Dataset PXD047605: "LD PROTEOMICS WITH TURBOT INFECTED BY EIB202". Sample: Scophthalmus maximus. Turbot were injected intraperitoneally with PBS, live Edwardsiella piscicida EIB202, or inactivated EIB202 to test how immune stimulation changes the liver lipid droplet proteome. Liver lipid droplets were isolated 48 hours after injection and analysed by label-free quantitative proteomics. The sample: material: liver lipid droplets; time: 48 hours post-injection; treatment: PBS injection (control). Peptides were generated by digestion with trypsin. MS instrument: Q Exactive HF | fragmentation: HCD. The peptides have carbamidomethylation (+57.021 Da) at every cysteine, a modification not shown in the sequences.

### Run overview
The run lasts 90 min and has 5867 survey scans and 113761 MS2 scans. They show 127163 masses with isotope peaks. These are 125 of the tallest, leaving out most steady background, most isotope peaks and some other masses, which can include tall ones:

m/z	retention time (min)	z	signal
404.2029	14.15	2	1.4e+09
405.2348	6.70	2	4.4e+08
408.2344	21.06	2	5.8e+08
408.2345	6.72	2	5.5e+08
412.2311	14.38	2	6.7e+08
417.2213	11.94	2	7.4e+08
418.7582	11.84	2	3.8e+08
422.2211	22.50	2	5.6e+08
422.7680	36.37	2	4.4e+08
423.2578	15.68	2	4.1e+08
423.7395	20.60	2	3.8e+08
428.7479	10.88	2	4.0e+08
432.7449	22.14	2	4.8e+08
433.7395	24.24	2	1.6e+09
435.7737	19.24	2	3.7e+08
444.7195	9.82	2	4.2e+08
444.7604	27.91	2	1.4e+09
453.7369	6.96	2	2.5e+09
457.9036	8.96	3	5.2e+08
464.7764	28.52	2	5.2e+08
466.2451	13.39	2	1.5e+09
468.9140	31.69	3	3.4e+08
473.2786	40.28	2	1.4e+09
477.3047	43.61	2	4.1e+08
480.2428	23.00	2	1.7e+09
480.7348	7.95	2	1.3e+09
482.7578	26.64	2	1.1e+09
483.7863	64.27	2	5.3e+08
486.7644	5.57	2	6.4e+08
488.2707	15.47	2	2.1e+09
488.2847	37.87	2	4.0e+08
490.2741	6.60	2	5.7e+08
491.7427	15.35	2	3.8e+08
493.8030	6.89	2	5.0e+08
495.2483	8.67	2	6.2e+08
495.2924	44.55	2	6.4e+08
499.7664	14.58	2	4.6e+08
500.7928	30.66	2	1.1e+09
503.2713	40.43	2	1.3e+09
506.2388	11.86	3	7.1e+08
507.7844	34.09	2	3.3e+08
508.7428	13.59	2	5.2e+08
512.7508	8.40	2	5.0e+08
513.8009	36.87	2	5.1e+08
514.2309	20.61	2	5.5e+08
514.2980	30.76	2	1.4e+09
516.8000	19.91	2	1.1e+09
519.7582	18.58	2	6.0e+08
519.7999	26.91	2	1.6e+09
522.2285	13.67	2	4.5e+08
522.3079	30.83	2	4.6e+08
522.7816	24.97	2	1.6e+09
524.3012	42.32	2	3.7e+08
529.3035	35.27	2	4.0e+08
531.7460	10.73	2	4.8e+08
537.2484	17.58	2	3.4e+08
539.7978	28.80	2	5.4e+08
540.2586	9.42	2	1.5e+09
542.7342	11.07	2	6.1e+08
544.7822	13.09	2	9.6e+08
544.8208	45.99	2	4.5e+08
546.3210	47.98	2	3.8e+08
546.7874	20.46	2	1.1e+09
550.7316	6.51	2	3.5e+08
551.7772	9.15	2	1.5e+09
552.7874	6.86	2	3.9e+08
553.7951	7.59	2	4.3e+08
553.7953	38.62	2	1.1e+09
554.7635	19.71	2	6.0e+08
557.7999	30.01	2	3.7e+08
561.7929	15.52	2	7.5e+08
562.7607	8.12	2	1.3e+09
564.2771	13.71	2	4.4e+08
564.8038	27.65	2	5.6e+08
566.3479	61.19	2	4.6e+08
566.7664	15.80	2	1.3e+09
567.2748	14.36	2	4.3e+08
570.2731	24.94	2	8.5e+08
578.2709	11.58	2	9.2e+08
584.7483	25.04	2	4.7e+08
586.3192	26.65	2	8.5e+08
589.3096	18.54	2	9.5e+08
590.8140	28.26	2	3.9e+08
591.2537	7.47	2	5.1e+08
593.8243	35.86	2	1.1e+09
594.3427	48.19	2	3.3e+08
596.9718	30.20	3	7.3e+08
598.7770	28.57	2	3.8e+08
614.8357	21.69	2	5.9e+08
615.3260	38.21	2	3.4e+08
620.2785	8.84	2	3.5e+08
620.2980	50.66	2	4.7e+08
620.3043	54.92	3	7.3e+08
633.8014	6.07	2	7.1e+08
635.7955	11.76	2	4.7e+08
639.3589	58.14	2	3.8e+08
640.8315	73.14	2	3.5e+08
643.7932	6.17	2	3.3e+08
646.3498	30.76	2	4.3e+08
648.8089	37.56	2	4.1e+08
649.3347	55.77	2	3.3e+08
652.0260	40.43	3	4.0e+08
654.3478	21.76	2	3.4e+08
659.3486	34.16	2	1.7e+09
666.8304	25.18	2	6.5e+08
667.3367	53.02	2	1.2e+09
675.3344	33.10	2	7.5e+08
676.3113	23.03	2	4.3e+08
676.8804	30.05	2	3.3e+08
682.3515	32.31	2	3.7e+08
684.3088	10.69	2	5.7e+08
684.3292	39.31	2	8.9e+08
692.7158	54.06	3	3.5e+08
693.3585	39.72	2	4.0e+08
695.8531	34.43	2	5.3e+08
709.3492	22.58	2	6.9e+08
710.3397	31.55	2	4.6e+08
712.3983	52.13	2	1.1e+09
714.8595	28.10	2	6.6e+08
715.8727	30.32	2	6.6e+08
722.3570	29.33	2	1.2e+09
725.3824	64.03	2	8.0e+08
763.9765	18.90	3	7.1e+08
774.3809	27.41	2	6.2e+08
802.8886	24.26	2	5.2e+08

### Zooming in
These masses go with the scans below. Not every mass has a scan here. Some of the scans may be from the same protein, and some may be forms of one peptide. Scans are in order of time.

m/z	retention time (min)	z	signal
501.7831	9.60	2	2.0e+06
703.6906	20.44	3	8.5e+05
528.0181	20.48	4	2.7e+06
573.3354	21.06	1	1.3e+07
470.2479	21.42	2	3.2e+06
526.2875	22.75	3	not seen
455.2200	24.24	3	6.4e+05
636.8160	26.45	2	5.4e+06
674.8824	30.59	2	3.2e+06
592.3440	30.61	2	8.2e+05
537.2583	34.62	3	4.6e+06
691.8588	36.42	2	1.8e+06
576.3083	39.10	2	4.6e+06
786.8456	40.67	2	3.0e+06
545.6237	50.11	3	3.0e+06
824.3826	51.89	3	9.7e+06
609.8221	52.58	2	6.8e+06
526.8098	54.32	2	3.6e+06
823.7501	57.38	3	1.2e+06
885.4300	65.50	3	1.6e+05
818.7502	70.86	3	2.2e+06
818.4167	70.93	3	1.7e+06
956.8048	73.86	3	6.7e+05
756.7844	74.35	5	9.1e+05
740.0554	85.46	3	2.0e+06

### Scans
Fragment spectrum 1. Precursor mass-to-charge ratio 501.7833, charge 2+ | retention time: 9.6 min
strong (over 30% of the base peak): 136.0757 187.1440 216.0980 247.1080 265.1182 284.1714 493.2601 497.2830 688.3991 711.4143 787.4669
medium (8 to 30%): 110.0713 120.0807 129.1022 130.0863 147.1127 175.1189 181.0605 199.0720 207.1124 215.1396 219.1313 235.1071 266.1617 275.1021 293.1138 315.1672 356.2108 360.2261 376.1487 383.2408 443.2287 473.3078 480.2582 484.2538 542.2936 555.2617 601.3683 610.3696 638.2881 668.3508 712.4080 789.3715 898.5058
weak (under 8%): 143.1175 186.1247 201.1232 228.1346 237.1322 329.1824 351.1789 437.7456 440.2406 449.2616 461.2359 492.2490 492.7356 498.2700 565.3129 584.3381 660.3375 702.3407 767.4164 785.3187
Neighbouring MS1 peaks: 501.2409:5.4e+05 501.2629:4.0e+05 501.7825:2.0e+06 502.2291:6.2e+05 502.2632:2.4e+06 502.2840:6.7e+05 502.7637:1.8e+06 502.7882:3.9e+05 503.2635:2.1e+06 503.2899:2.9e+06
Peak labels: y1 +K = 147.1127 | y3 +NV = 360.2261 | y4 +I = 473.3078 | y5 +Q = 601.3683 | y6 +S = 688.3991 | y7 +V = 787.4669 | b2 +SQ = 216.0980 | b3 +V = 315.1672 | y1-H2O = 129.1022 | y1-NH3 = 130.0863 | y5-NH3 = 584.3381 | y8-NH3 = 898.5058 | y8-H2O²⁺ = 449.2616 | b2-NH3 = 199.0720 | int(SQI) = 329.1824 | int(QVSQ) = 443.2287
Sequences that fit:
#1 SQVSQINVK (prob. 0.99)
Apparently also in the isolation window: EYTINVHK/2 at m/z 502.26, with y2 = 284.1714 | b2 = 293.1138 | y3 = 383.2408 | y4 = 497.2830 | y5 = 610.3696 | y6 = 711.4143

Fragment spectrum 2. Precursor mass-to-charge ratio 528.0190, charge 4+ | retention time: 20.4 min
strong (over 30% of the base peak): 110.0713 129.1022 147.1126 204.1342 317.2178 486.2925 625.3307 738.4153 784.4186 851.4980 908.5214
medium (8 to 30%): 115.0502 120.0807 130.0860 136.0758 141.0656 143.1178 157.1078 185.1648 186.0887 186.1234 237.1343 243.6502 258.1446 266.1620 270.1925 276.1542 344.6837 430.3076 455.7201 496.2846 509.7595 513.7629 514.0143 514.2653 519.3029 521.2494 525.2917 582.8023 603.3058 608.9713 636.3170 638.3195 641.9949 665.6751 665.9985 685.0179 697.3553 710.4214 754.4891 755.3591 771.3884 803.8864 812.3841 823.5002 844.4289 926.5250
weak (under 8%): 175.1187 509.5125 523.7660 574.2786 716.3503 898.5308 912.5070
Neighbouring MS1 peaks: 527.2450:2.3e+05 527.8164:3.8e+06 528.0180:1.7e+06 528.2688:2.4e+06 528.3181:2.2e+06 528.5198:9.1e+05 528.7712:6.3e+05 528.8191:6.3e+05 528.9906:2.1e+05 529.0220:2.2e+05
Peak labels: y1 +K = 147.1126 | y2 +E = 276.1542 | y4 +PL = 486.2925 | y4²⁺ = 243.6502 | y7 +PSN = 784.4186 | y8 +K = 912.5070 | y9²⁺ +H = 525.2917 | y10²⁺ +D = 582.8023 | y12²⁺ +TQ = 697.3553 | y13³⁺ +F = 514.2653 | y14²⁺ +F = 844.4289 | y15³⁺ +H = 608.9713 | y16³⁺ +V = 641.9949 | y17³⁺ +A = 665.6751 | y18⁴⁺ +G = 513.7629 | b2 +GG = 115.0502 | b3 +A = 186.0887 | b7 = 716.3503 | b14²⁺ = 755.3591 | b15²⁺ +N = 812.3841 | b16³⁺ +P = 574.2786 | y1-H2O = 129.1022 | y1-NH3 = 130.0860 | y2-H2O = 258.1446 | y11-NH3²⁺ = 638.3195 | p-NH3⁴⁺ = 523.7660 | Imm-H = 110.0713 | Imm-F = 120.0807 | y18⁴⁺+i = 514.0143
Sequences that fit:
#1 GGAVHFFTQDHKPSNPLEK (prob. 0.99)
Apparently also in the isolation window: RIPEEILGK/2 at m/z 527.82, with y2 = 204.1342 | b2 = 270.1925 | y3 = 317.2178 | b4 = 496.2846 | b5 = 625.3307 | b6 = 738.4153 | b7 = 851.4980 | b8 = 908.5214

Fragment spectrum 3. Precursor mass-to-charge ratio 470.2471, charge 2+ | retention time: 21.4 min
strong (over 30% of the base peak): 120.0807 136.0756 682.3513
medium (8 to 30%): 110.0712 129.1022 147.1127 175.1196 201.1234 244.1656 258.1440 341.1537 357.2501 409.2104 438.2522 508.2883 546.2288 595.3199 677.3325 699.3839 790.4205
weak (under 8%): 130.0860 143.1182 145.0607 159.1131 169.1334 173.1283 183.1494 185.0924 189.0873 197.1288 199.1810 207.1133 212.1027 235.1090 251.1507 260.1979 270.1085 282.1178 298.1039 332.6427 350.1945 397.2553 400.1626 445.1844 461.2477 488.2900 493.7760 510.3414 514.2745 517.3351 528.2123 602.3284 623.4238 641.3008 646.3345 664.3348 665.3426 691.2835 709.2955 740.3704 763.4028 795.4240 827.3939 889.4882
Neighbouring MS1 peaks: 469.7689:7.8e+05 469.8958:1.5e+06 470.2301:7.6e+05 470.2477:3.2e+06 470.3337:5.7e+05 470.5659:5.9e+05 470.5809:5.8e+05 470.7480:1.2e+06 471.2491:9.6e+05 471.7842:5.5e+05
Peak labels: y1 +R = 175.1196 | y4 +VSF = 508.2883 | y5 +S = 595.3199 | y6 +S = 682.3513 | b2 +SG = 145.0607 | b3 +I = 258.1440 | y6-H2O = 664.3348 | p-H2O²⁺ = 461.2477 | Imm-F = 120.0807
Sequences that fit:
#1 SGISSVSFR (prob. 0.98)

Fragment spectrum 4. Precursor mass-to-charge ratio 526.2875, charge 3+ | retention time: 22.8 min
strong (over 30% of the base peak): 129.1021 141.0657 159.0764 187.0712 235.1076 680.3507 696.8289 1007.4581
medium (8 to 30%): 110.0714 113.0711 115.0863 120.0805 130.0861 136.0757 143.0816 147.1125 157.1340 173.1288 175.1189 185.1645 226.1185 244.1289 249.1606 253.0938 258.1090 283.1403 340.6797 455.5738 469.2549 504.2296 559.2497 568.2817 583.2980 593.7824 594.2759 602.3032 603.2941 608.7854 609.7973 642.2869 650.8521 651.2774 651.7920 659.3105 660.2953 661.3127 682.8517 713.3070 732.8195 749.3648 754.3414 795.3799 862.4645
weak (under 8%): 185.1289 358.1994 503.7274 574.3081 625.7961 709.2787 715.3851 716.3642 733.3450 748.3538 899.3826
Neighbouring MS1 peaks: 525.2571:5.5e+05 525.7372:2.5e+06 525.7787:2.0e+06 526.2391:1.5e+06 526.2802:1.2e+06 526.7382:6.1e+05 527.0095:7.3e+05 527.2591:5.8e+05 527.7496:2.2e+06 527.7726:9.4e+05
Peak labels: y1 +K = 147.1125 | y7 = 862.4645 | y11²⁺ = 682.8517 | y11³⁺ = 455.5738 | b5 = 602.3032 | b6 +L = 715.3851 | b6²⁺ = 358.1994 | b10²⁺ = 609.7973 | y1-H2O = 129.1021 | y1-NH3 = 130.0861 | y11-CH4SO²⁺ = 650.8521 | a2 = 185.1645 | a5 = 574.3081 | Imm-H = 110.0714
Sequences that fit:
#1 LVHDHLLQM[Oxidation]DLVK (prob. 0.90)

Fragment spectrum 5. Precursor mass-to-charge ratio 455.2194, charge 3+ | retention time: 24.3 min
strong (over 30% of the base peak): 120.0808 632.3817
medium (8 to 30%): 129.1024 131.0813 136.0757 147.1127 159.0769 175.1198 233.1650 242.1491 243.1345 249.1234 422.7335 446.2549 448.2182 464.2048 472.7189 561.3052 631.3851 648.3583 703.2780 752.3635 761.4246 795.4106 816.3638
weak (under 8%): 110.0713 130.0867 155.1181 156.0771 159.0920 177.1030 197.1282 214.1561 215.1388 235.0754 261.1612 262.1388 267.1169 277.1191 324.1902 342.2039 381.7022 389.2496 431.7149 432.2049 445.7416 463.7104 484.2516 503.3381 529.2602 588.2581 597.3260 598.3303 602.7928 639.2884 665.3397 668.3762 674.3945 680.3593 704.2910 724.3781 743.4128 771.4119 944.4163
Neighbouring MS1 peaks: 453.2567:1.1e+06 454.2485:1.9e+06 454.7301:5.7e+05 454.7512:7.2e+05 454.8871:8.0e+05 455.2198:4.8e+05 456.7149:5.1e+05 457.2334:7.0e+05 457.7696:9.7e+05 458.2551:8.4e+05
Peak labels: y1 +R = 175.1198 | y4 +EHM[Oxidation] = 588.2581 | y5 +D = 703.2780 | y6 +I = 816.3638 | y7 +Q = 944.4163 | y7²⁺ = 472.7189 | y8²⁺ +L = 529.2602 | y9²⁺ +F = 602.7928 | b2 +TG = 159.0769 | y5-CH4SO = 639.2884 | y7-H2O²⁺ = 463.7104 | y7-NH3²⁺ = 464.2048 | a2 = 131.0813 | Imm-H = 110.0713 | Imm-F = 120.0808
Sequences that fit:
#1 TGFLQIDEHM[Oxidation]R picked at isotope +1 (prob. 0.98)

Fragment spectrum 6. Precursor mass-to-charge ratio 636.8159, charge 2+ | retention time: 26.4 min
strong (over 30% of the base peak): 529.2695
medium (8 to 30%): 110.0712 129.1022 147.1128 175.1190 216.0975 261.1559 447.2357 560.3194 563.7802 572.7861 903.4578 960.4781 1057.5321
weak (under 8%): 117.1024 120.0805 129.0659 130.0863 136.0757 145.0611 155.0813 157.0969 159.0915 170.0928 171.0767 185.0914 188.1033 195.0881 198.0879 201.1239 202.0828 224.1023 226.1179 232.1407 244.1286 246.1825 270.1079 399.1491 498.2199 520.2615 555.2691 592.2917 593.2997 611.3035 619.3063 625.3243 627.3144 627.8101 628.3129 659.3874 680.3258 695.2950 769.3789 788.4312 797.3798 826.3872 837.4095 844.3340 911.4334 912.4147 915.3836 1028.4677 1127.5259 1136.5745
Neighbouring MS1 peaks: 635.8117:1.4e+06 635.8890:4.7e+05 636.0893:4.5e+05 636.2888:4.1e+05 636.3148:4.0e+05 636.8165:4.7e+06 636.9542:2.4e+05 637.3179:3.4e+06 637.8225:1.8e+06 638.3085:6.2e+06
Peak labels: y1 +K = 147.1128 | y2 +N = 261.1559 | y3 +W = 447.2357 | y4 +L = 560.3194 | y5 +V = 659.3874 | y6 +E = 788.4312 | y7 +D = 903.4578 | y8 +G = 960.4781 | y9 +P = 1057.5321 | y9²⁺ = 529.2695 | y10²⁺ +S = 572.7861 | b2 +AG = 129.0659 | b3 +S = 216.0975 | b9 = 826.3872 | y1-H2O = 129.1022 | y1-NH3 = 130.0863 | y2-NH3 = 244.1286 | y9-H2O²⁺ = 520.2615 | y10-H2O²⁺ = 563.7802 | y11-H2O²⁺ = 592.2917 | b3-H2O = 198.0879 | b8-H2O = 695.2950 | a3 = 188.1033 | p-H2O²⁺ = 627.8101 | int(GS) = 145.0611 | int(PG) = 155.0813 | int(SP-CO) = 157.0969 | int(SP) = 185.0914 | int(PGD) = 270.1079 | int(PGDE) = 399.1491 | int(PGDEV) = 498.2199 | int(PGDEVL) = 611.3035 | Imm-W = 159.0915 | p-H2O²⁺+i = 628.3129
Sequences that fit:
#1 AGSPGDEVLWNK (prob. 0.99)

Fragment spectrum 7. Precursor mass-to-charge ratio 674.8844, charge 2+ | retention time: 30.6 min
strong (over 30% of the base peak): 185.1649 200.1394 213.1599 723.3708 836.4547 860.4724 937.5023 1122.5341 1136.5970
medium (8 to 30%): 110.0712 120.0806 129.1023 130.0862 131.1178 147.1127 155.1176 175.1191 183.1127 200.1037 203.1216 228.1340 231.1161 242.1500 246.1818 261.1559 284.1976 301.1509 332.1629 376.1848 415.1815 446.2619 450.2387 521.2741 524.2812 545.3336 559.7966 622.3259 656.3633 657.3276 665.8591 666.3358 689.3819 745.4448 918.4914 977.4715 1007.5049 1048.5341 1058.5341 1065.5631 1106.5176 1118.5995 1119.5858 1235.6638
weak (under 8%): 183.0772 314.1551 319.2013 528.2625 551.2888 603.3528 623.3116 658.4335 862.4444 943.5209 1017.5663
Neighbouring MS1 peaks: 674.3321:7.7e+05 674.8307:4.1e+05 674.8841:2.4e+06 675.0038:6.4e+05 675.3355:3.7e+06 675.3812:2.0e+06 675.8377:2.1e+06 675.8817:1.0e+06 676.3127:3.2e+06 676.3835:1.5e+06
Peak labels: y1 +K = 147.1127 | y3 +AT = 319.2013 | y4 +M = 450.2387 | y5 +A = 521.2741 | y6 +T = 622.3259 | y7 +T = 723.3708 | y8 +I = 836.4547 | y9 +T = 937.5023 | y10 +Q = 1065.5631 | y11 +A = 1136.5970 | y12 +V = 1235.6638 | b2 +IV = 213.1599 | b3 +A = 284.1976 | y1-H2O = 129.1023 | y1-NH3 = 130.0862 | y10-NH3 = 1048.5341 | y10-H2O²⁺ = 524.2812 | y11-H2O²⁺ = 559.7966 | a2 = 185.1649 | int(AQ) = 200.1037 | int(AQT) = 301.1509
Sequences that fit:
#1 IVAQTITTAMATK (prob. 0.90)
Apparently also in the isolation window: NLDM[Oxidation]DSIVAEVK/2 at m/z 675.33, with b2 = 228.1340 | y2 = 246.1818 | y4 = 446.2619 | y5 = 545.3336 | y7 = 745.4448 | y8 = 860.4724 | y9 = 1007.5049 | y10 = 1122.5341

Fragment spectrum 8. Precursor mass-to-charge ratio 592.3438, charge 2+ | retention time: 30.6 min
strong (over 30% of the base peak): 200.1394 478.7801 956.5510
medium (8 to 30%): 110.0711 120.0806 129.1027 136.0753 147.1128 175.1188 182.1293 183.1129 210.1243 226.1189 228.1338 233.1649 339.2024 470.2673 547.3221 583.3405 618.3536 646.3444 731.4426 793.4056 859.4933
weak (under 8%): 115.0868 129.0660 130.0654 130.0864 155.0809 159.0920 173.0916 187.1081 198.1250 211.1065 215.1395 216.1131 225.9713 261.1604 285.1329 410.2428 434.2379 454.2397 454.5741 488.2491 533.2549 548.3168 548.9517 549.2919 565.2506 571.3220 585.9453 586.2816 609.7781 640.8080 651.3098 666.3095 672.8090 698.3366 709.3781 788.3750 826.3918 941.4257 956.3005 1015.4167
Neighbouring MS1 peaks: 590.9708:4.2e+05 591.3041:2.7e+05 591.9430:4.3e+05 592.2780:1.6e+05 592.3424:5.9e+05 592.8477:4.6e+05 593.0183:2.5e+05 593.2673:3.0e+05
Peak labels: y1 +R = 175.1188 | y4 +TAS = 434.2379 | y5 +I = 547.3221 | y6 +A = 618.3536 | y7 +L = 731.4426 | y8 +Q = 859.4933 | y9 +P = 956.5510 | y9²⁺ = 478.7801 | b2 +QV = 228.1338 | y9-NH3²⁺ = 470.2673 | b2-H2O = 210.1243 | b2-NH3 = 211.1065 | b5-H2O = 548.3168 | a2 = 200.1394 | p-H2O²⁺ = 583.3405 | int(TA-H2O) = 155.0809 | int(TA) = 173.0916 | int(PQ-CO) = 198.1250 | int(IT) = 215.1395 | int(PQ) = 226.1189 | int(PQL) = 339.2024 | int(PQLA) = 410.2428
Sequences that fit:
#1 QVPQLAITASR (prob. 0.99)

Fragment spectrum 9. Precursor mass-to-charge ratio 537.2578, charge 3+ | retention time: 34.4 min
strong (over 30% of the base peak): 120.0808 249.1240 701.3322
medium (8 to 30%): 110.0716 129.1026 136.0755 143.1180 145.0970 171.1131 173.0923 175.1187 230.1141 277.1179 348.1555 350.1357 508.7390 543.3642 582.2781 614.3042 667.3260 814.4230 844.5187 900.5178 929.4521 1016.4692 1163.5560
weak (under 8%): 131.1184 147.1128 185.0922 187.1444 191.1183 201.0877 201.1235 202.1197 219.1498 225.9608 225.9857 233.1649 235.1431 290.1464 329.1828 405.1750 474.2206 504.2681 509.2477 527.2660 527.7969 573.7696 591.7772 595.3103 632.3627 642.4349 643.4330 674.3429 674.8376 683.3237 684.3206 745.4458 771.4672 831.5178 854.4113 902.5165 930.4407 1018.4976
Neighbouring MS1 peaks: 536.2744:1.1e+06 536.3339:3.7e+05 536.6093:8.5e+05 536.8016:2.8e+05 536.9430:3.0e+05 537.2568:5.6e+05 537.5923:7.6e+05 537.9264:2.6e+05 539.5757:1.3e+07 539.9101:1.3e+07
Peak labels: y1 +R = 175.1187 | y4 +TNH = 527.2660 | y5 +S = 614.3042 | y6 +S = 701.3322 | y7 +L = 814.4230 | y8 +D = 929.4521 | y9 +S = 1016.4692 | y9²⁺ = 508.7390 | y10 +F = 1163.5560 | y10²⁺ = 582.2781 | y12²⁺ +AV = 667.3260 | b2 +FE = 277.1179 | b3 +A = 348.1555 | y6-H2O = 683.3237 | y10-NH3²⁺ = 573.7696 | a2 = 249.1240 | int(AV-CO) = 143.1180 | int(AV) = 171.1131 | int(EA-CO) = 173.0923 | int(EA) = 201.0877 | int(LS) = 201.1235 | int(FSD) = 350.1357 | Imm-H = 110.0716 | Imm-F = 120.0808
Sequences that fit:
#1 FEAVFSDLSSTNHR (prob. 0.99)

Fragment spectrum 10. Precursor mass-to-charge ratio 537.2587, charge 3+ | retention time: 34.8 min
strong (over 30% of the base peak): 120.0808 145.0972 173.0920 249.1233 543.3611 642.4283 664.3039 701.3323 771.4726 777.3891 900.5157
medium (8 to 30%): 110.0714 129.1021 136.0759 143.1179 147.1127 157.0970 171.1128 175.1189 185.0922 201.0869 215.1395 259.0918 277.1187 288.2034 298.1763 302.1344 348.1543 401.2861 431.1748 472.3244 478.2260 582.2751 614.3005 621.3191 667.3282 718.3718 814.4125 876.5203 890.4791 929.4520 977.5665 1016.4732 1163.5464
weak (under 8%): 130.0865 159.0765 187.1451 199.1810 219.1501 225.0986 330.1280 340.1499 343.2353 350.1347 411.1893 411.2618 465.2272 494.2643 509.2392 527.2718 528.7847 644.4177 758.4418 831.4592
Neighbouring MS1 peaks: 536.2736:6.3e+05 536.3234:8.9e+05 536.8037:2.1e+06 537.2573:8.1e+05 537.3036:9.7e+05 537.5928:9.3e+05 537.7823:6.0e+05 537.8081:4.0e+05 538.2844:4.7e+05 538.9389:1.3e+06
The same precursor as scan 9 and at about the same time. Shared peaks include scan 9's y5, y6, y7, y8, y9, y10, y10²⁺ and y12²⁺.
Peak labels: y1 +R = 175.1189 | y4 +TNH = 527.2718 | y5 +S = 614.3005 | y6 +S = 701.3323 | y7 +L = 814.4125 | y8 +D = 929.4520 | y8²⁺ = 465.2272 | y9 +S = 1016.4732 | y10 +F = 1163.5464 | y10²⁺ = 582.2751 | y12²⁺ +AV = 667.3282 | b2 +FE = 277.1187 | b3 +A = 348.1543 | a2 = 249.1233 | int(FSD) = 350.1347 | Imm-H = 110.0714 | Imm-F = 120.0808
Sequences that fit:
#1 FEAVFSDLSSTNHR (prob. 0.99)
Apparently also in the isolation window: TAEEVAALIR/2 at m/z 536.80, with b2 = 173.0920 | y2 = 288.2034 | b3 = 302.1344 | y3 = 401.2861 | b4 = 431.1748 | y4 = 472.3244 | y5 = 543.3611 | y6 = 642.4283 | y7 = 771.4726 | y8 = 900.5157

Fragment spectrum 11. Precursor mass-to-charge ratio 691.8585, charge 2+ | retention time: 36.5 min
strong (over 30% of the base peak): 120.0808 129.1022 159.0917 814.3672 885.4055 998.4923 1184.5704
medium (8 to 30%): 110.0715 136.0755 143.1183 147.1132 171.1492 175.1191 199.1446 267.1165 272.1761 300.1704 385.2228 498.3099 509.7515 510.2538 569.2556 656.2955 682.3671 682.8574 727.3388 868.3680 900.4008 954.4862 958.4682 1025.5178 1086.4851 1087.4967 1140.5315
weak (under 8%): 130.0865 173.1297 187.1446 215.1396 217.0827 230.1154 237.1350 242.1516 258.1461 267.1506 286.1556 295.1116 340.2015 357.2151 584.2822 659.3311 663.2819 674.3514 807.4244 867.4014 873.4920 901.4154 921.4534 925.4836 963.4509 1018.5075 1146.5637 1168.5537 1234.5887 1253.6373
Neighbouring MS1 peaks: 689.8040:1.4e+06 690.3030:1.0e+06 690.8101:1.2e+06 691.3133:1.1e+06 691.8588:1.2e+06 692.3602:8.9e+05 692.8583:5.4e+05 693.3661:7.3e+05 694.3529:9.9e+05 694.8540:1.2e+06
Peak labels: y1 +R = 175.1191 | y6 = 656.2955 | y7 +A = 727.3388 | y8 +S = 814.3672 | y9 +A = 885.4055 | y10 +L = 998.4923 | y11 +W = 1184.5704 | b2 +VV = 199.1446 | b3 +W = 385.2228 | b4 +L = 498.3099 | y9-H2O = 867.4014 | y11-NH3²⁺ = 584.2822 | a2 = 171.1492 | p-H2O²⁺ = 682.8574 | int(ASA) = 230.1154 | int(WL-CO) = 272.1761 | int(VW) = 286.1556 | int(WL) = 300.1704 | Imm-Y = 136.0755 | Imm-W = 159.0917
Sequences that fit:
#1 VVWLASASGSYSR (prob. 0.99)

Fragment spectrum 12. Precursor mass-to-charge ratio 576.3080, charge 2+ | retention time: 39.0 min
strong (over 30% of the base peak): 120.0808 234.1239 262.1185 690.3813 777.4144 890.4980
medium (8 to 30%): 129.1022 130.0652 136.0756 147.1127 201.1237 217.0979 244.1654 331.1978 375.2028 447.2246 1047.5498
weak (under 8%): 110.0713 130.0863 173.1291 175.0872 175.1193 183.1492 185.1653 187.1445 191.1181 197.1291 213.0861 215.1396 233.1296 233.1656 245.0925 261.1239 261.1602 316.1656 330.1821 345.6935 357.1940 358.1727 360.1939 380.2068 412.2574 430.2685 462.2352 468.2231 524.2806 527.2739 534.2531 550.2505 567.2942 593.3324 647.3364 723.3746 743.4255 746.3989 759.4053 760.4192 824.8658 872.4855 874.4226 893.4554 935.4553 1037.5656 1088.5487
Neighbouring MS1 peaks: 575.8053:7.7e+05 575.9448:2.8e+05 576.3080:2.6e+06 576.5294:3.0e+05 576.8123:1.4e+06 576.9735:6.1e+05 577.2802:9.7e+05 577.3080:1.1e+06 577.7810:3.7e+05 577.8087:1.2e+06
Peak labels: y1 +K = 147.1127 | y2 +P = 244.1654 | y3 +S = 331.1978 | y4 +V = 430.2685 | y5 +Y = 593.3324 | y6 +P = 690.3813 | y6²⁺ = 345.6935 | y7 +S = 777.4144 | y8 +L = 890.4980 | y9 +F = 1037.5656 | b2 +NF = 262.1185 | b3 +L = 375.2028 | b4 +S = 462.2352 | y1-H2O = 129.1022 | y1-NH3 = 130.0863 | y4-H2O = 412.2574 | y7-H2O = 759.4053 | y7-H2O²⁺ = 380.2068 | y8-H2O = 872.4855 | b2-NH3 = 245.0925 | b3-H2O = 357.1940 | b3-NH3 = 358.1727 | a2 = 234.1239 | int(LS-CO) = 173.1291 | int(LS) = 201.1237 | int(PY-CO) = 233.1296 | int(FL-CO) = 233.1656 | int(PY) = 261.1239 | int(FL) = 261.1602 | int(PYV) = 360.1939 | int(SPYV) = 447.2246 | Imm-F = 120.0808 | Imm-Y = 136.0756
Sequences that fit:
#1 NFLSPYVSPK (prob. 0.99)

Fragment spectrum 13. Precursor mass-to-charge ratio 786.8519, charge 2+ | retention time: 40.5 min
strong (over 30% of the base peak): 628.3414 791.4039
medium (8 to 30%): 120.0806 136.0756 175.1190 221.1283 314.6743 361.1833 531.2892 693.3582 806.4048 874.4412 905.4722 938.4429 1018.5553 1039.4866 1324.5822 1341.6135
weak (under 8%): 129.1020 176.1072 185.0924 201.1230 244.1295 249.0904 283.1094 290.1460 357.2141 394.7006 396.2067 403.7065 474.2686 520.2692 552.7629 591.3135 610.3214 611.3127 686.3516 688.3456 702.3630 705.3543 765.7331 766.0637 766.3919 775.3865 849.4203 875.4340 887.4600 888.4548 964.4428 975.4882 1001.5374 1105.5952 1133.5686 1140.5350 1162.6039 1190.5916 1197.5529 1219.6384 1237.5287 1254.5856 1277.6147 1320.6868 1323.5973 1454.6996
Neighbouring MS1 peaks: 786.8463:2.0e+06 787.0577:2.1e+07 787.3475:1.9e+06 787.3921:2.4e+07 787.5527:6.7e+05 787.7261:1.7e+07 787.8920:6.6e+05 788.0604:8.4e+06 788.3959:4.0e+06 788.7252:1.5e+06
Peak labels: y6 = 686.3516 | y7 +Y = 849.4203 | y8 +D = 964.4428 | y11 +GSE = 1237.5287 | y12 +S = 1324.5822 | y1-H2O = 129.1020 | a2 = 221.1283 | Imm-F = 120.0806 | Imm-Y = 136.0756
Sequences that fit:
#1 FTSGSEDYSFFGTK (prob. 0.90)

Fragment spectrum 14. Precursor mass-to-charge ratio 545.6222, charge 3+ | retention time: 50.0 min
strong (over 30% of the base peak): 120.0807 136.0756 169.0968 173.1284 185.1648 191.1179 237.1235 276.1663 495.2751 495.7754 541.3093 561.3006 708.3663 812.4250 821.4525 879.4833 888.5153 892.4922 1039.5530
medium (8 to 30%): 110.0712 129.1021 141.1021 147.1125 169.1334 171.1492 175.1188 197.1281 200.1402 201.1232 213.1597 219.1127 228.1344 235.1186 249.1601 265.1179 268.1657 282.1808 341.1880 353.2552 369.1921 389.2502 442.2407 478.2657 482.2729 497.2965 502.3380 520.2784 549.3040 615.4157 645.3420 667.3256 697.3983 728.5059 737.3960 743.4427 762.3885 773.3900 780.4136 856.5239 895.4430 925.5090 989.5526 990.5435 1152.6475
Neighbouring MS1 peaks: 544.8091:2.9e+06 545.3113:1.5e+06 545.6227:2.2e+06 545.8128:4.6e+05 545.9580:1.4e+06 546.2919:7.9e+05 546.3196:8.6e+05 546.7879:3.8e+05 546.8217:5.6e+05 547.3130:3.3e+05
Peak labels: y1 +K = 147.1125 | y4 +TGH = 442.2407 | y5 +V = 541.3093 | y7 +GV = 697.3983 | y8 +D = 812.4250 | y9 +L = 925.5090 | y10 +N = 1039.5530 | y10²⁺ = 520.2784 | b2 +AF = 219.1127 | y1-H2O = 129.1021 | a2 = 191.1179 | Imm-H = 110.0712 | Imm-F = 120.0807 | Imm-Y = 136.0756
Sequences that fit:
#1 AFTYINLDGVVTGHK (prob. 0.99)
Apparently also in the isolation window: VPALFGIDTR/2 at m/z 544.81, with y1 = 175.1188 | b2 = 197.1281 | b3 = 268.1657 | y2 = 276.1663 | y5 = 561.3006 | y6 = 708.3663 | y7 = 821.4525 | y8 = 892.4922

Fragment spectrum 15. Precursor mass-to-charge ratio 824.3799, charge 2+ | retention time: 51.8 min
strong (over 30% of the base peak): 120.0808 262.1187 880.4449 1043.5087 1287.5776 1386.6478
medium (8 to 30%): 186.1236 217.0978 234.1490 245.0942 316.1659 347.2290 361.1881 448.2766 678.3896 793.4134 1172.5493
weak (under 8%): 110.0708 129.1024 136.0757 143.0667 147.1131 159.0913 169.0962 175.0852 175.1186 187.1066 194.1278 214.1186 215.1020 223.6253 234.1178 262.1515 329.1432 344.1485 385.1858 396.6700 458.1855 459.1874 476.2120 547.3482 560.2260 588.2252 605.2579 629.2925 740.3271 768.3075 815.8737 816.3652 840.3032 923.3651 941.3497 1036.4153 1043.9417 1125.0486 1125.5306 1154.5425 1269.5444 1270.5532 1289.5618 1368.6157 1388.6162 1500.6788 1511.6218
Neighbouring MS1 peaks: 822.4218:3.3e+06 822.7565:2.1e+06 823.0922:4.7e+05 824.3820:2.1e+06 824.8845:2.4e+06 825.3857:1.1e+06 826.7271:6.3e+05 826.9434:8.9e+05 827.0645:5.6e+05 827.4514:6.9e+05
Peak labels: none
Sequences that fit: not identified

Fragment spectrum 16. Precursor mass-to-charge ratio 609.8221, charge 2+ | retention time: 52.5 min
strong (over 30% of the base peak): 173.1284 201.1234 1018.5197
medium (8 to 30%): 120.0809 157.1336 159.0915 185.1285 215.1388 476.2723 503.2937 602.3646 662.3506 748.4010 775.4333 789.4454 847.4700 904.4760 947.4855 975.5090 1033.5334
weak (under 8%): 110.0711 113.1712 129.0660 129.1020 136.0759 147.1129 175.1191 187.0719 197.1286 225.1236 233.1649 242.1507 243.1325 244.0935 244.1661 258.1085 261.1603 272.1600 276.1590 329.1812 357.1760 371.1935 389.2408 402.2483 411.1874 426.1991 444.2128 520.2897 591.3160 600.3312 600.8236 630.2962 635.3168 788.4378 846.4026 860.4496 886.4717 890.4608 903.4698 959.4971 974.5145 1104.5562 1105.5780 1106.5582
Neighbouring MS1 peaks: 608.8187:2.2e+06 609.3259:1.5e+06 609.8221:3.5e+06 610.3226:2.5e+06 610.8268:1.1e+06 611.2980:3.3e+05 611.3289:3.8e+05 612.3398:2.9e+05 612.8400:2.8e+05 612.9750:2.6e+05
Peak labels: y1 +K = 147.1129 | y2 +E = 276.1590 | y3 +L = 389.2408 | y4 +S = 476.2723 | y5 +W = 662.3506 | y6 +I = 775.4333 | y7 +D = 890.4608 | y8 +G = 947.4855 | y9 +A = 1018.5197 | b2 +SL = 201.1234 | b3 +A = 272.1600 | b4 +G = 329.1812 | b5 +D = 444.2128 | y1-H2O = 129.1020 | b5-H2O = 426.1991 | a2 = 173.1284 | a3 = 244.1661 | p-H2O²⁺ = 600.8236 | int(AG) = 129.0660 | int(LA-CO) = 157.1336 | int(LA) = 185.1285 | int(LE-CO) = 215.1388 | int(LE-H2O) = 225.1236 | int(LAG) = 242.1507 | int(LE) = 243.1325 | int(AGD) = 244.0935 | int(LAGD) = 357.1760 | Imm-W = 159.0915
Sequences that fit:
#1 SLAGDIWSLEK (prob. 0.99)

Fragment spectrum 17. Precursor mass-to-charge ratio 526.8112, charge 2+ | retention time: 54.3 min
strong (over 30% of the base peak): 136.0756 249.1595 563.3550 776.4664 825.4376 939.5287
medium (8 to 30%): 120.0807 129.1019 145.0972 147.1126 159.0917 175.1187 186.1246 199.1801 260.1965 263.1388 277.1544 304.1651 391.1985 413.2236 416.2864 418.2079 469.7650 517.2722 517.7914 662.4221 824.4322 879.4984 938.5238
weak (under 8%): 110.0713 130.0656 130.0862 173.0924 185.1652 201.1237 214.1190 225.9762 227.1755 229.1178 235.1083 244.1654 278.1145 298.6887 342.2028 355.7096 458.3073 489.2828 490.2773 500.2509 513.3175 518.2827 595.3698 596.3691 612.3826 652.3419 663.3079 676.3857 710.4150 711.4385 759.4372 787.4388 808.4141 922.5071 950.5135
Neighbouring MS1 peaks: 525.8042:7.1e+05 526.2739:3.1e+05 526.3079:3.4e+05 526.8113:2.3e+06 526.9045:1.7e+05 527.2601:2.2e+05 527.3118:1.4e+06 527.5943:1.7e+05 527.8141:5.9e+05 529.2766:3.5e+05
Peak labels: y1 +K = 147.1126 | y2 +I = 260.1965 | y4 +GV = 416.2864 | y5 +F = 563.3550 | y6 +V = 662.4221 | y7 +N = 776.4664 | y8 +Y = 939.5287 | b2 +IY = 277.1544 | b3 +N = 391.1985 | y1-H2O = 129.1019 | y1-NH3 = 130.0862 | y7-NH3 = 759.4372 | y8-NH3 = 922.5071 | a2 = 249.1595 | int(NV-CO) = 186.1246 | int(NV) = 214.1190 | int(YN) = 278.1145 | int(VFG) = 304.1651 | int(NVFG) = 418.2079 | Imm-F = 120.0807 | Imm-Y = 136.0756
Sequences that fit:
#1 IYNVFGVIK (prob. 0.99)

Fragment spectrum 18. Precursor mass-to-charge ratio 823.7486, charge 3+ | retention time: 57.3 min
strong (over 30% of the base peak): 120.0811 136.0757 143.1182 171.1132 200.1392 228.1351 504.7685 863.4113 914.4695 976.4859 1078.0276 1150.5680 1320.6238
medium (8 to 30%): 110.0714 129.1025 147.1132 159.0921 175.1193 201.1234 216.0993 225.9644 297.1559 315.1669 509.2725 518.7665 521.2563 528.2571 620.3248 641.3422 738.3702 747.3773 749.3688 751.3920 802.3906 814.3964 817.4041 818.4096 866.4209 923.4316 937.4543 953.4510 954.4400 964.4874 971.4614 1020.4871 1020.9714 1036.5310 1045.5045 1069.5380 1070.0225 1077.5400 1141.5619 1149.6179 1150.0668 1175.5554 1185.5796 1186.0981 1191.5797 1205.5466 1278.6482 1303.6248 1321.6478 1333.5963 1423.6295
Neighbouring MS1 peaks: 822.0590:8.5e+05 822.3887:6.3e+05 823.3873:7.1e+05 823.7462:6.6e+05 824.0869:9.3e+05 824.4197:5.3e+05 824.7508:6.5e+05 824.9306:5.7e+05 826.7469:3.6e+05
Peak labels: y1 +K = 147.1132 | y5 = 521.2563 | y6 +V = 620.3248 | y7 +E = 749.3688 | y8 +N = 863.4113 | y9 +L = 976.4859 | y10 +T = 1077.5400 | y11 +N = 1191.5797 | y12 +E = 1320.6238 | y19²⁺ = 1078.0276 | y21²⁺ +GS = 1150.0668 | y22²⁺ +A = 1185.5796 | b2 +VA = 171.1132 | b3 +G = 228.1351 | b4 +S = 315.1669 | b9 = 923.4316 | b10 +L = 1036.5310 | b10²⁺ = 518.7665 | b11 +I = 1149.6179 | b12 +E = 1278.6482 | b14²⁺ +NT = 747.3773 | y1-H2O = 129.1025 | y12-NH3 = 1303.6248 | y19-NH3²⁺ = 1069.5380 | y21-NH3²⁺ = 1141.5619 | b4-H2O = 297.1559 | b14-H2O²⁺ = 738.3702 | a2 = 143.1182 | a3 = 200.1392 | int(NT) = 216.0993 | Imm-H = 110.0714 | y21²⁺+i = 1150.5680
Sequences that fit:
#1 VAGSPLM[Oxidation]HNLIENTLNEVDSATK (prob. 0.99)
Apparently also in the isolation window: HGSFVLNESYGACMYLESQFK/3 at m/z 823.04, with y4 = 509.2725 | b5 = 528.2571 | b6 = 641.3422 | b9 = 971.4614 | y8 = 1045.5045 | y11 = 1333.5963

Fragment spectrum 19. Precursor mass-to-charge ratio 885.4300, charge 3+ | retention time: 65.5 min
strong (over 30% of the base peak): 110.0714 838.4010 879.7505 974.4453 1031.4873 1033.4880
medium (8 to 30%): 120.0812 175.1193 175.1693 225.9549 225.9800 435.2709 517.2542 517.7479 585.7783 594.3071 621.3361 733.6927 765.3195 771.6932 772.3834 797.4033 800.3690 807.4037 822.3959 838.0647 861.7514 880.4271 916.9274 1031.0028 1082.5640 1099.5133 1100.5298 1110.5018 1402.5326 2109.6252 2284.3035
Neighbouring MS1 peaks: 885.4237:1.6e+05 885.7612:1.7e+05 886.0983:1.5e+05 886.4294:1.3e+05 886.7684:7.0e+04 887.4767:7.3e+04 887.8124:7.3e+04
Peak labels: y1 +R = 175.1193 | y3 +LF = 435.2709 | y5 +AD = 621.3361 | y7 +AD = 807.4037 | y9 +PE = 1033.4880 | y9²⁺ = 517.2542 | y10²⁺ +H = 585.7783 | y15²⁺ = 916.9274 | y16²⁺ +D = 974.4453 | y17²⁺ +L = 1031.0028 | y18²⁺ +H = 1099.5133 | y20³⁺ +SN = 800.3690 | y21³⁺ +L = 838.0647 | y22³⁺ +A = 861.7514 | b6 = 594.3071 | b8 +LD = 822.3959 | b10 +FL = 1082.5640 | b20²⁺ = 1110.5018 | p-NH3³⁺ = 879.7505 | Imm-H = 110.0714 | Imm-F = 120.0812 | y21³⁺+i = 838.4010
Sequences that fit:
#1 AALSNHLDFLWTDHPEADADLFR (prob. 0.99)

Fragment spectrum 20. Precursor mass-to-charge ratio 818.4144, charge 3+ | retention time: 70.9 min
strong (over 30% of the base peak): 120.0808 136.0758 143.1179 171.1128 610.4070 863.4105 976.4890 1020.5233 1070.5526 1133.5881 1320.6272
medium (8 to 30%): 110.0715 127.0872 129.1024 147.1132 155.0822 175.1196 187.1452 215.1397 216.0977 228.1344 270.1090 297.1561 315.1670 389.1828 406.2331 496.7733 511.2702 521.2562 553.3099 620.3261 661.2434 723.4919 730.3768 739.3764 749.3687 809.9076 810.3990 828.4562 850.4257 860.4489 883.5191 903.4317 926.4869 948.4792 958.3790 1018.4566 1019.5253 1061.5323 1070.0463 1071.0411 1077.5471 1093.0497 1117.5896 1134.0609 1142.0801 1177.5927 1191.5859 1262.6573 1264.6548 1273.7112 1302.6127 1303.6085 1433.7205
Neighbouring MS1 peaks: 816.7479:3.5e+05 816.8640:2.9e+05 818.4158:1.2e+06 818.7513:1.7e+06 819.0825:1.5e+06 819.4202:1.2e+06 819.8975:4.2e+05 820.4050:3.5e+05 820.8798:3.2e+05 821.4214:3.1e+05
Compared with scan 18, the neutral mass is about 16.00 Da lighter. Shared peaks include that scan's y5, y6, y7, y8, y9, y10, y11 and y12. Moved by the same mass, divided by the ion's charge: that scan's b10 to 1020.5233, b12 to 1262.6573, b14²⁺ to 739.3764, y19²⁺ to 1070.0463, y21²⁺ to 1142.0801.
Peak labels: y1 +K = 147.1132 | y4 +SAT = 406.2331 | y5 +D = 521.2562 | y6 +V = 620.3261 | y7 +E = 749.3687 | y8 +N = 863.4105 | y9 +L = 976.4890 | y10 +T = 1077.5471 | y11 +N = 1191.5859 | y12 +E = 1320.6272 | y13 +I = 1433.7205 | y19²⁺ = 1070.0463 | y21²⁺ +GS = 1142.0801 | y22²⁺ +A = 1177.5927 | b2 +VA = 171.1128 | b3 +G = 228.1344 | b4 +S = 315.1670 | b10 = 1020.5233 | b12 +IE = 1262.6573 | b14²⁺ +NT = 739.3764 | y1-H2O = 129.1024 | y12-H2O = 1302.6127 | y12-NH3 = 1303.6085 | y19-NH3²⁺ = 1061.5323 | b4-H2O = 297.1561 | b14-H2O²⁺ = 730.3768 | a2 = 143.1179 | int(TL-CO) = 187.1452 | int(TL) = 215.1397 | int(NT) = 216.0977 | Imm-H = 110.0715 | y19²⁺+i = 1070.5526
Sequences that fit:
#1 VAGSPLMHNLIENTLNEVDSATK (prob. 0.99)
Apparently also in the isolation window: GPDFWDQTAYYNLCLPLRPK/3 at m/z 818.74, with b2 = 155.0822 | b3 = 270.1090 | y5 = 610.4070 | y6 = 723.4919 | y7 = 883.5191 | y10 = 1273.7112

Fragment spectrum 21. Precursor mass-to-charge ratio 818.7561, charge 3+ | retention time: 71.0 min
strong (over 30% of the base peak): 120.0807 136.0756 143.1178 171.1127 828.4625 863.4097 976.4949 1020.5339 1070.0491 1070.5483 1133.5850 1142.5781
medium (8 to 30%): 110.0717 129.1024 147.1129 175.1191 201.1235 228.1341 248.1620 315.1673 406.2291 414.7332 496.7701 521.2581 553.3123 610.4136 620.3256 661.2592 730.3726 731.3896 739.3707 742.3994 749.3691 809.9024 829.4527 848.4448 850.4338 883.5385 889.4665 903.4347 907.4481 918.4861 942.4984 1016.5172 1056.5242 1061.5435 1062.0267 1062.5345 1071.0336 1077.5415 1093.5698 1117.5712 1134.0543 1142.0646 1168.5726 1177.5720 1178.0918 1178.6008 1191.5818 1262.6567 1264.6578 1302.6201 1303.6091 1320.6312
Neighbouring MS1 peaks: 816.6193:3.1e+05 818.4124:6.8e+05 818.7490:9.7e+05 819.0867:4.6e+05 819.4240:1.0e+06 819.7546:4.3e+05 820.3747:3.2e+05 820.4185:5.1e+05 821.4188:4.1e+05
Peak labels: y1 +K = 147.1129 | y2 +T = 248.1620 | y4 +SA = 406.2291 | y5 +D = 521.2581 | y6 +V = 620.3256 | y7 +E = 749.3691 | y8 +N = 863.4097 | y9 +L = 976.4949 | y10 +T = 1077.5415 | y11 +N = 1191.5818 | y12 +E = 1320.6312 | y19²⁺ = 1070.0491 | y21²⁺ +GS = 1142.0646 | y22²⁺ +A = 1177.5720 | b2 +VA = 171.1127 | b3 +G = 228.1341 | b4 +S = 315.1673 | b9 = 907.4481 | b10 +L = 1020.5339 | b12 +IE = 1262.6567 | b14²⁺ +NT = 739.3707 | y1-H2O = 129.1024 | y12-H2O = 1302.6201 | y12-NH3 = 1303.6091 | y19-NH3²⁺ = 1061.5435 | y22-H2O²⁺ = 1168.5726 | b14-H2O²⁺ = 730.3726 | a2 = 143.1178 | Imm-H = 110.0717 | y19²⁺+i = 1070.5483
Sequences that fit:
#1 VAGSPLMHNLIENTLNEVDSATK picked at isotope +1 (prob. 0.99)

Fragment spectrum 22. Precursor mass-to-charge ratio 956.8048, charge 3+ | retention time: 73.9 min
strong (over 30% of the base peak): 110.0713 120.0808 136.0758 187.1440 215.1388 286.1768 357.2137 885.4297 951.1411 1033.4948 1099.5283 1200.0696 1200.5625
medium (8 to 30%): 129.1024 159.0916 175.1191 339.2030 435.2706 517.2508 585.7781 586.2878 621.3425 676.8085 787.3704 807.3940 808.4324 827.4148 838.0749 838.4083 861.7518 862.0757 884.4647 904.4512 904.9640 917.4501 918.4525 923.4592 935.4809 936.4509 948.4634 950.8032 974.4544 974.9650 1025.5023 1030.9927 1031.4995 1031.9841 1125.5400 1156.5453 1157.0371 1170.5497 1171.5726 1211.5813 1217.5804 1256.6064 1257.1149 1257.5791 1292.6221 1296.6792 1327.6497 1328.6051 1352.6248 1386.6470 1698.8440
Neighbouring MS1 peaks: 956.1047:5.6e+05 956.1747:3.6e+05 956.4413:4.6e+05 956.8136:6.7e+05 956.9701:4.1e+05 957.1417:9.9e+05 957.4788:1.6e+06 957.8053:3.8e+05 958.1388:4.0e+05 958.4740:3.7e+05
Compared with scan 19, the neutral mass is about 214.12 Da heavier. Shared peaks include scan 19's y7, y9, y9²⁺, y10²⁺, y16²⁺, y17²⁺, y18²⁺ and y22³⁺. Moved by the same mass, divided by the ion's charge: that scan's b6 to 808.4324 (b8 here), b10 to 1296.6792 (b12 here), b20²⁺ to 1217.5804 (b22²⁺ here).
Peak labels: y1 +R = 175.1191 | y3 +LF = 435.2706 | y5 +AD = 621.3425 | y7 +AD = 807.3940 | y8 +E = 936.4509 | y9 +P = 1033.4948 | y9²⁺ = 517.2508 | y10 +H = 1170.5497 | y10²⁺ = 585.7781 | y12 +TD = 1386.6470 | y16²⁺ = 974.4544 | y17²⁺ +L = 1030.9927 | y18²⁺ +H = 1099.5283 | y19²⁺ +N = 1156.5453 | y20²⁺ +S = 1200.0696 | y21²⁺ +L = 1256.6064 | y22³⁺ +A = 861.7518 | y23²⁺ +A = 1327.6497 | y23³⁺ = 885.4297 | b2 +TL = 215.1388 | b3 +A = 286.1768 | b4 +A = 357.2137 | b8 = 808.4324 | b12 = 1296.6792 | b15 +WTD = 1698.8440 | b16²⁺ +H = 918.4525 | b18²⁺ +PE = 1031.4995 | b22²⁺ = 1217.5804 | b4-H2O = 339.2030 | a2 = 187.1440 | p-H2O³⁺ = 950.8032 | p-NH3³⁺ = 951.1411 | Imm-H = 110.0713 | Imm-F = 120.0808 | Imm-W = 159.0916 | y19²⁺+i = 1157.0371 | y20²⁺+i = 1200.5625 | y21²⁺+i = 1257.1149
Sequences that fit:
#1 TLAALSNHLDFLWTDHPEADADLFR (prob. 0.99)

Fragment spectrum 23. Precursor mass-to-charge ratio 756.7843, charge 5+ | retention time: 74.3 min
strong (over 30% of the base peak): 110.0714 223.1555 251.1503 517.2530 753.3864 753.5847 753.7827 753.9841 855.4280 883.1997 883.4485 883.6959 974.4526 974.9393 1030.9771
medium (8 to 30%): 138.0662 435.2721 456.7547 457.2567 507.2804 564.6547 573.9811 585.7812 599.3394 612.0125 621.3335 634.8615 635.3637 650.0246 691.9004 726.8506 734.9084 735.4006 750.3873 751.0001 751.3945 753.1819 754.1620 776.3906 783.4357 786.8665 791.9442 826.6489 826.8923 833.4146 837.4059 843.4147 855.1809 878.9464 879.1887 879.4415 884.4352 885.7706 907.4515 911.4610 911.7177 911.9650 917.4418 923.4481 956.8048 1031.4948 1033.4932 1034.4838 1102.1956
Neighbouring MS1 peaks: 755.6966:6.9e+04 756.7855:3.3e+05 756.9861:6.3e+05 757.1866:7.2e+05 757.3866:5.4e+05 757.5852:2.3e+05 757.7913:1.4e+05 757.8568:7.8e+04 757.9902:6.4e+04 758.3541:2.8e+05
Against scan 22, the neutral mass is about 911.49 Da heavier. The peaks in common include scan 22's y3, y5, y9, y9²⁺, y10²⁺, y16²⁺ and y17²⁺.
Peak labels: y3 +LFR = 435.2721 | y5 +AD = 621.3335 | y9 = 1033.4932 | y9²⁺ = 517.2530 | y10²⁺ +H = 585.7812 | y13²⁺ +WTD = 786.8665 | y14²⁺ +L = 843.4147 | y16²⁺ +DF = 974.4526 | y17²⁺ +L = 1030.9771 | y25³⁺ = 956.8048 | b2 +HI = 251.1503 | b9²⁺ = 456.7547 | b10²⁺ +T = 507.2804 | b12²⁺ +LA = 599.3394 | b13²⁺ +A = 634.8615 | b15²⁺ +LS = 734.9084 | b16²⁺ +N = 791.9442 | b17³⁺ +H = 573.9811 | b19³⁺ +LD = 650.0246 | b16-NH3²⁺ = 783.4357 | a2 = 223.1555 | p-H2O⁵⁺ = 753.1819 | p-NH3⁵⁺ = 753.3864 | Imm-H = 110.0714 | b9²⁺+i = 457.2567 | b13²⁺+i = 635.3637 | p-NH3⁵⁺+i = 753.5847 | p-NH3⁵⁺+2i = 753.7827 | p-NH3⁵⁺+3i = 753.9841
Sequences that fit:
#1 HILLGSGPHTLAALSNHLDFLWTDHPEADADLFR (prob. 0.90)

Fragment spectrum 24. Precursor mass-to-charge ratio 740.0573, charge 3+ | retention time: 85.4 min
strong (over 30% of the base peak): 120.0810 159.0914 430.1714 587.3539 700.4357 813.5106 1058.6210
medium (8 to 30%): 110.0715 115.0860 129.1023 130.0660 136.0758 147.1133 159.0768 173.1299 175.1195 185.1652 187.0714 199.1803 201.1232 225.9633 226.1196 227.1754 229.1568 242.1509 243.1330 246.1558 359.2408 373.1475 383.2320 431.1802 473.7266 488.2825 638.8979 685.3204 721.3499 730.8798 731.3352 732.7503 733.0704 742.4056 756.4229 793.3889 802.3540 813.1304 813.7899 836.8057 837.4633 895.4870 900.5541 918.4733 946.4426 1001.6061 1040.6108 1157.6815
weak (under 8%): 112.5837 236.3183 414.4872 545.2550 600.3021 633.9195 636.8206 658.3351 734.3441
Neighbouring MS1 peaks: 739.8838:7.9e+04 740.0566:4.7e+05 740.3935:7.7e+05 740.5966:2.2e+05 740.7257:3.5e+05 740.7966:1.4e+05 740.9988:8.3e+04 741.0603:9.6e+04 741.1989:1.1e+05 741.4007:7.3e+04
Peak labels: y1 +R = 175.1195 | y2 +A = 246.1558 | y3 +L = 359.2408 | y4 +E = 488.2825 | y5 +V = 587.3539 | y6 +L = 700.4357 | y7 +I = 813.5106 | y8 +S = 900.5541 | y9 +T = 1001.6061 | y10 +G = 1058.6210 | y11 +V = 1157.6815 | b2 +DA = 187.0714 | b3 +W = 373.1475 | b4 +G = 430.1714 | b8 = 802.3540 | y10-H2O = 1040.6108 | y17-H2O²⁺ = 837.4633 | a2 = 159.0768 | int(TV-CO) = 173.1299 | int(IL-CO) = 199.1803 | int(TV) = 201.1232 | int(IL) = 227.1754 | int(EL) = 243.1330 | Imm-F = 120.0810 | Imm-W = 159.0914
Sequences that fit:
#1 DAWGPGFAASTVGTSILVELAR (prob. 0.99)

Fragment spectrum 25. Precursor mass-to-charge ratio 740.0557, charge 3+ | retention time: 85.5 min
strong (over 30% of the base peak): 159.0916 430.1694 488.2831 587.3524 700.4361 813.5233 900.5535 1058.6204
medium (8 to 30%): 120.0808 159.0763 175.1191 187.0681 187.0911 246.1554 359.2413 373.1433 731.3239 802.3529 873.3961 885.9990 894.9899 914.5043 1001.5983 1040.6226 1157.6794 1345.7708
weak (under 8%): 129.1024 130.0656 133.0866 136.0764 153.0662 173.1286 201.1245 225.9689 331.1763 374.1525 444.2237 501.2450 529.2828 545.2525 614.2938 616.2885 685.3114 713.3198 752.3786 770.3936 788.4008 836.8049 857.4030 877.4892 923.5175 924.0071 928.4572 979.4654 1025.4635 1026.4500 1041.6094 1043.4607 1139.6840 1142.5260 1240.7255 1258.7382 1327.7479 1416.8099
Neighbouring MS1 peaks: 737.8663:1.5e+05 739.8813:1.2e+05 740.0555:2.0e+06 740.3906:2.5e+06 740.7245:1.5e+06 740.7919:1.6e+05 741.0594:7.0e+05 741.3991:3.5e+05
The same precursor as scan 24 and at about the same time. Shared peaks include scan 24's y4, y5, y6, y7, y8, y9, y10 and y11.
Peak labels: y1 +R = 175.1191 | y2 +A = 246.1554 | y3 +L = 359.2413 | y4 +E = 488.2831 | y5 +V = 587.3524 | y6 +L = 700.4361 | y7 +I = 813.5233 | y8 +S = 900.5535 | y9 +T = 1001.5983 | y10 +G = 1058.6204 | y11 +V = 1157.6794 | y12 +T = 1258.7382 | y13 +S = 1345.7708 | y14 +A = 1416.8099 | y18²⁺ = 894.9899 | y19²⁺ +G = 923.5175 | b2 +DA = 187.0681 | b4 +WG = 430.1694 | b7 +PGF = 731.3239 | b8 +A = 802.3529 | b9 +A = 873.3961 | y10-H2O = 1040.6226 | y10-NH3 = 1041.6094 | y11-H2O = 1139.6840 | y12-H2O = 1240.7255 | y13-H2O = 1327.7479 | y18-H2O²⁺ = 885.9990 | y19-H2O²⁺ = 914.5043 | b11-H2O = 1043.4607 | b12-H2O = 1142.5260 | a2 = 159.0763 | int(TV-CO) = 173.1286 | int(TV) = 201.1245 | int(PGFAA) = 444.2237 | Imm-F = 120.0808 | Imm-W = 159.0916
Sequences that fit:
#1 DAWGPGFAASTVGTSILVELAR (prob. 0.99)

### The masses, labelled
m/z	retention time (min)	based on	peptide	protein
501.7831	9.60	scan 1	SQVSQINVK	C8B
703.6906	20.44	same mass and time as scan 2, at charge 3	GGAVHFFTQDHKPSNPLEK	Protein phosphatase 1A (A0A6A4THP7)
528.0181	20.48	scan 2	GGAVHFFTQDHKPSNPLEK	Protein phosphatase 1A (A0A6A4THP7)
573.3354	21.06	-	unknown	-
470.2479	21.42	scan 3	SGISSVSFR	C8B
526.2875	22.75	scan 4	LVHDHLLQM[Oxidation]DLVK	C8B
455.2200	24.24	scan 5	TGFLQIDEHM[Oxidation]R picked at isotope +1	Protein phosphatase 1A (A0A6A4THP7)
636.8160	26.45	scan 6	AGSPGDEVLWNK	C8B
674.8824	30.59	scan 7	IVAQTITTAMATK	C8B
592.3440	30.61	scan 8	QVPQLAITASR	C8B
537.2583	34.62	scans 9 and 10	FEAVFSDLSSTNHR	C8B
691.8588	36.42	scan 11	VVWLASASGSYSR	C8B
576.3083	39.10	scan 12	NFLSPYVSPK	C8B
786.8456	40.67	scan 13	FTSGSEDYSFFGTK	C8B
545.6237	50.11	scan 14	AFTYINLDGVVTGHK	C8B
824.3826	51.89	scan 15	unknown	-
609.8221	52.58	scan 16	SLAGDIWSLEK	C8B
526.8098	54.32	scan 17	IYNVFGVIK	C8B
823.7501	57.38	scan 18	VAGSPLM[Oxidation]HNLIENTLNEVDSATK	C8B
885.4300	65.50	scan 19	AALSNHLDFLWTDHPEADADLFR	C8B
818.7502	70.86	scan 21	VAGSPLMHNLIENTLNEVDSATK picked at isotope +1	C8B
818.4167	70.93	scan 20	VAGSPLMHNLIENTLNEVDSATK	C8B
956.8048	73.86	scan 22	TLAALSNHLDFLWTDHPEADADLFR	C8B
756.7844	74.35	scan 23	HILLGSGPHTLAALSNHLDFLWTDHPEADADLFR	C8B
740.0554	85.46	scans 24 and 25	DAWGPGFAASTVGTSILVELAR	C8B

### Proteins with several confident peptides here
- Scans 1, 3, 4, 6, 7, 8, 9, 10, 11, 12, 13, 14, 16, 17, 18, 19, 20, 21, 22, 23, 24 and 25: 18 peptides of Transferrin receptor protein 1 (C8B, A0A2U9BKI9). These scans cover residues 149-174, 334-346, 386-394, 410-431, 478-492, 496-518, 552-574, 588-598, 607-619, 626-634, 652-664, 697-706, 712-745 and 761-771 of its 773 residues.
- Scans 2 and 5: 2 peptides of Protein phosphatase 1A (F2P81_003527, A0A6A4THP7). These scans cover residues 76-86 and 127-145 of its 738 residues.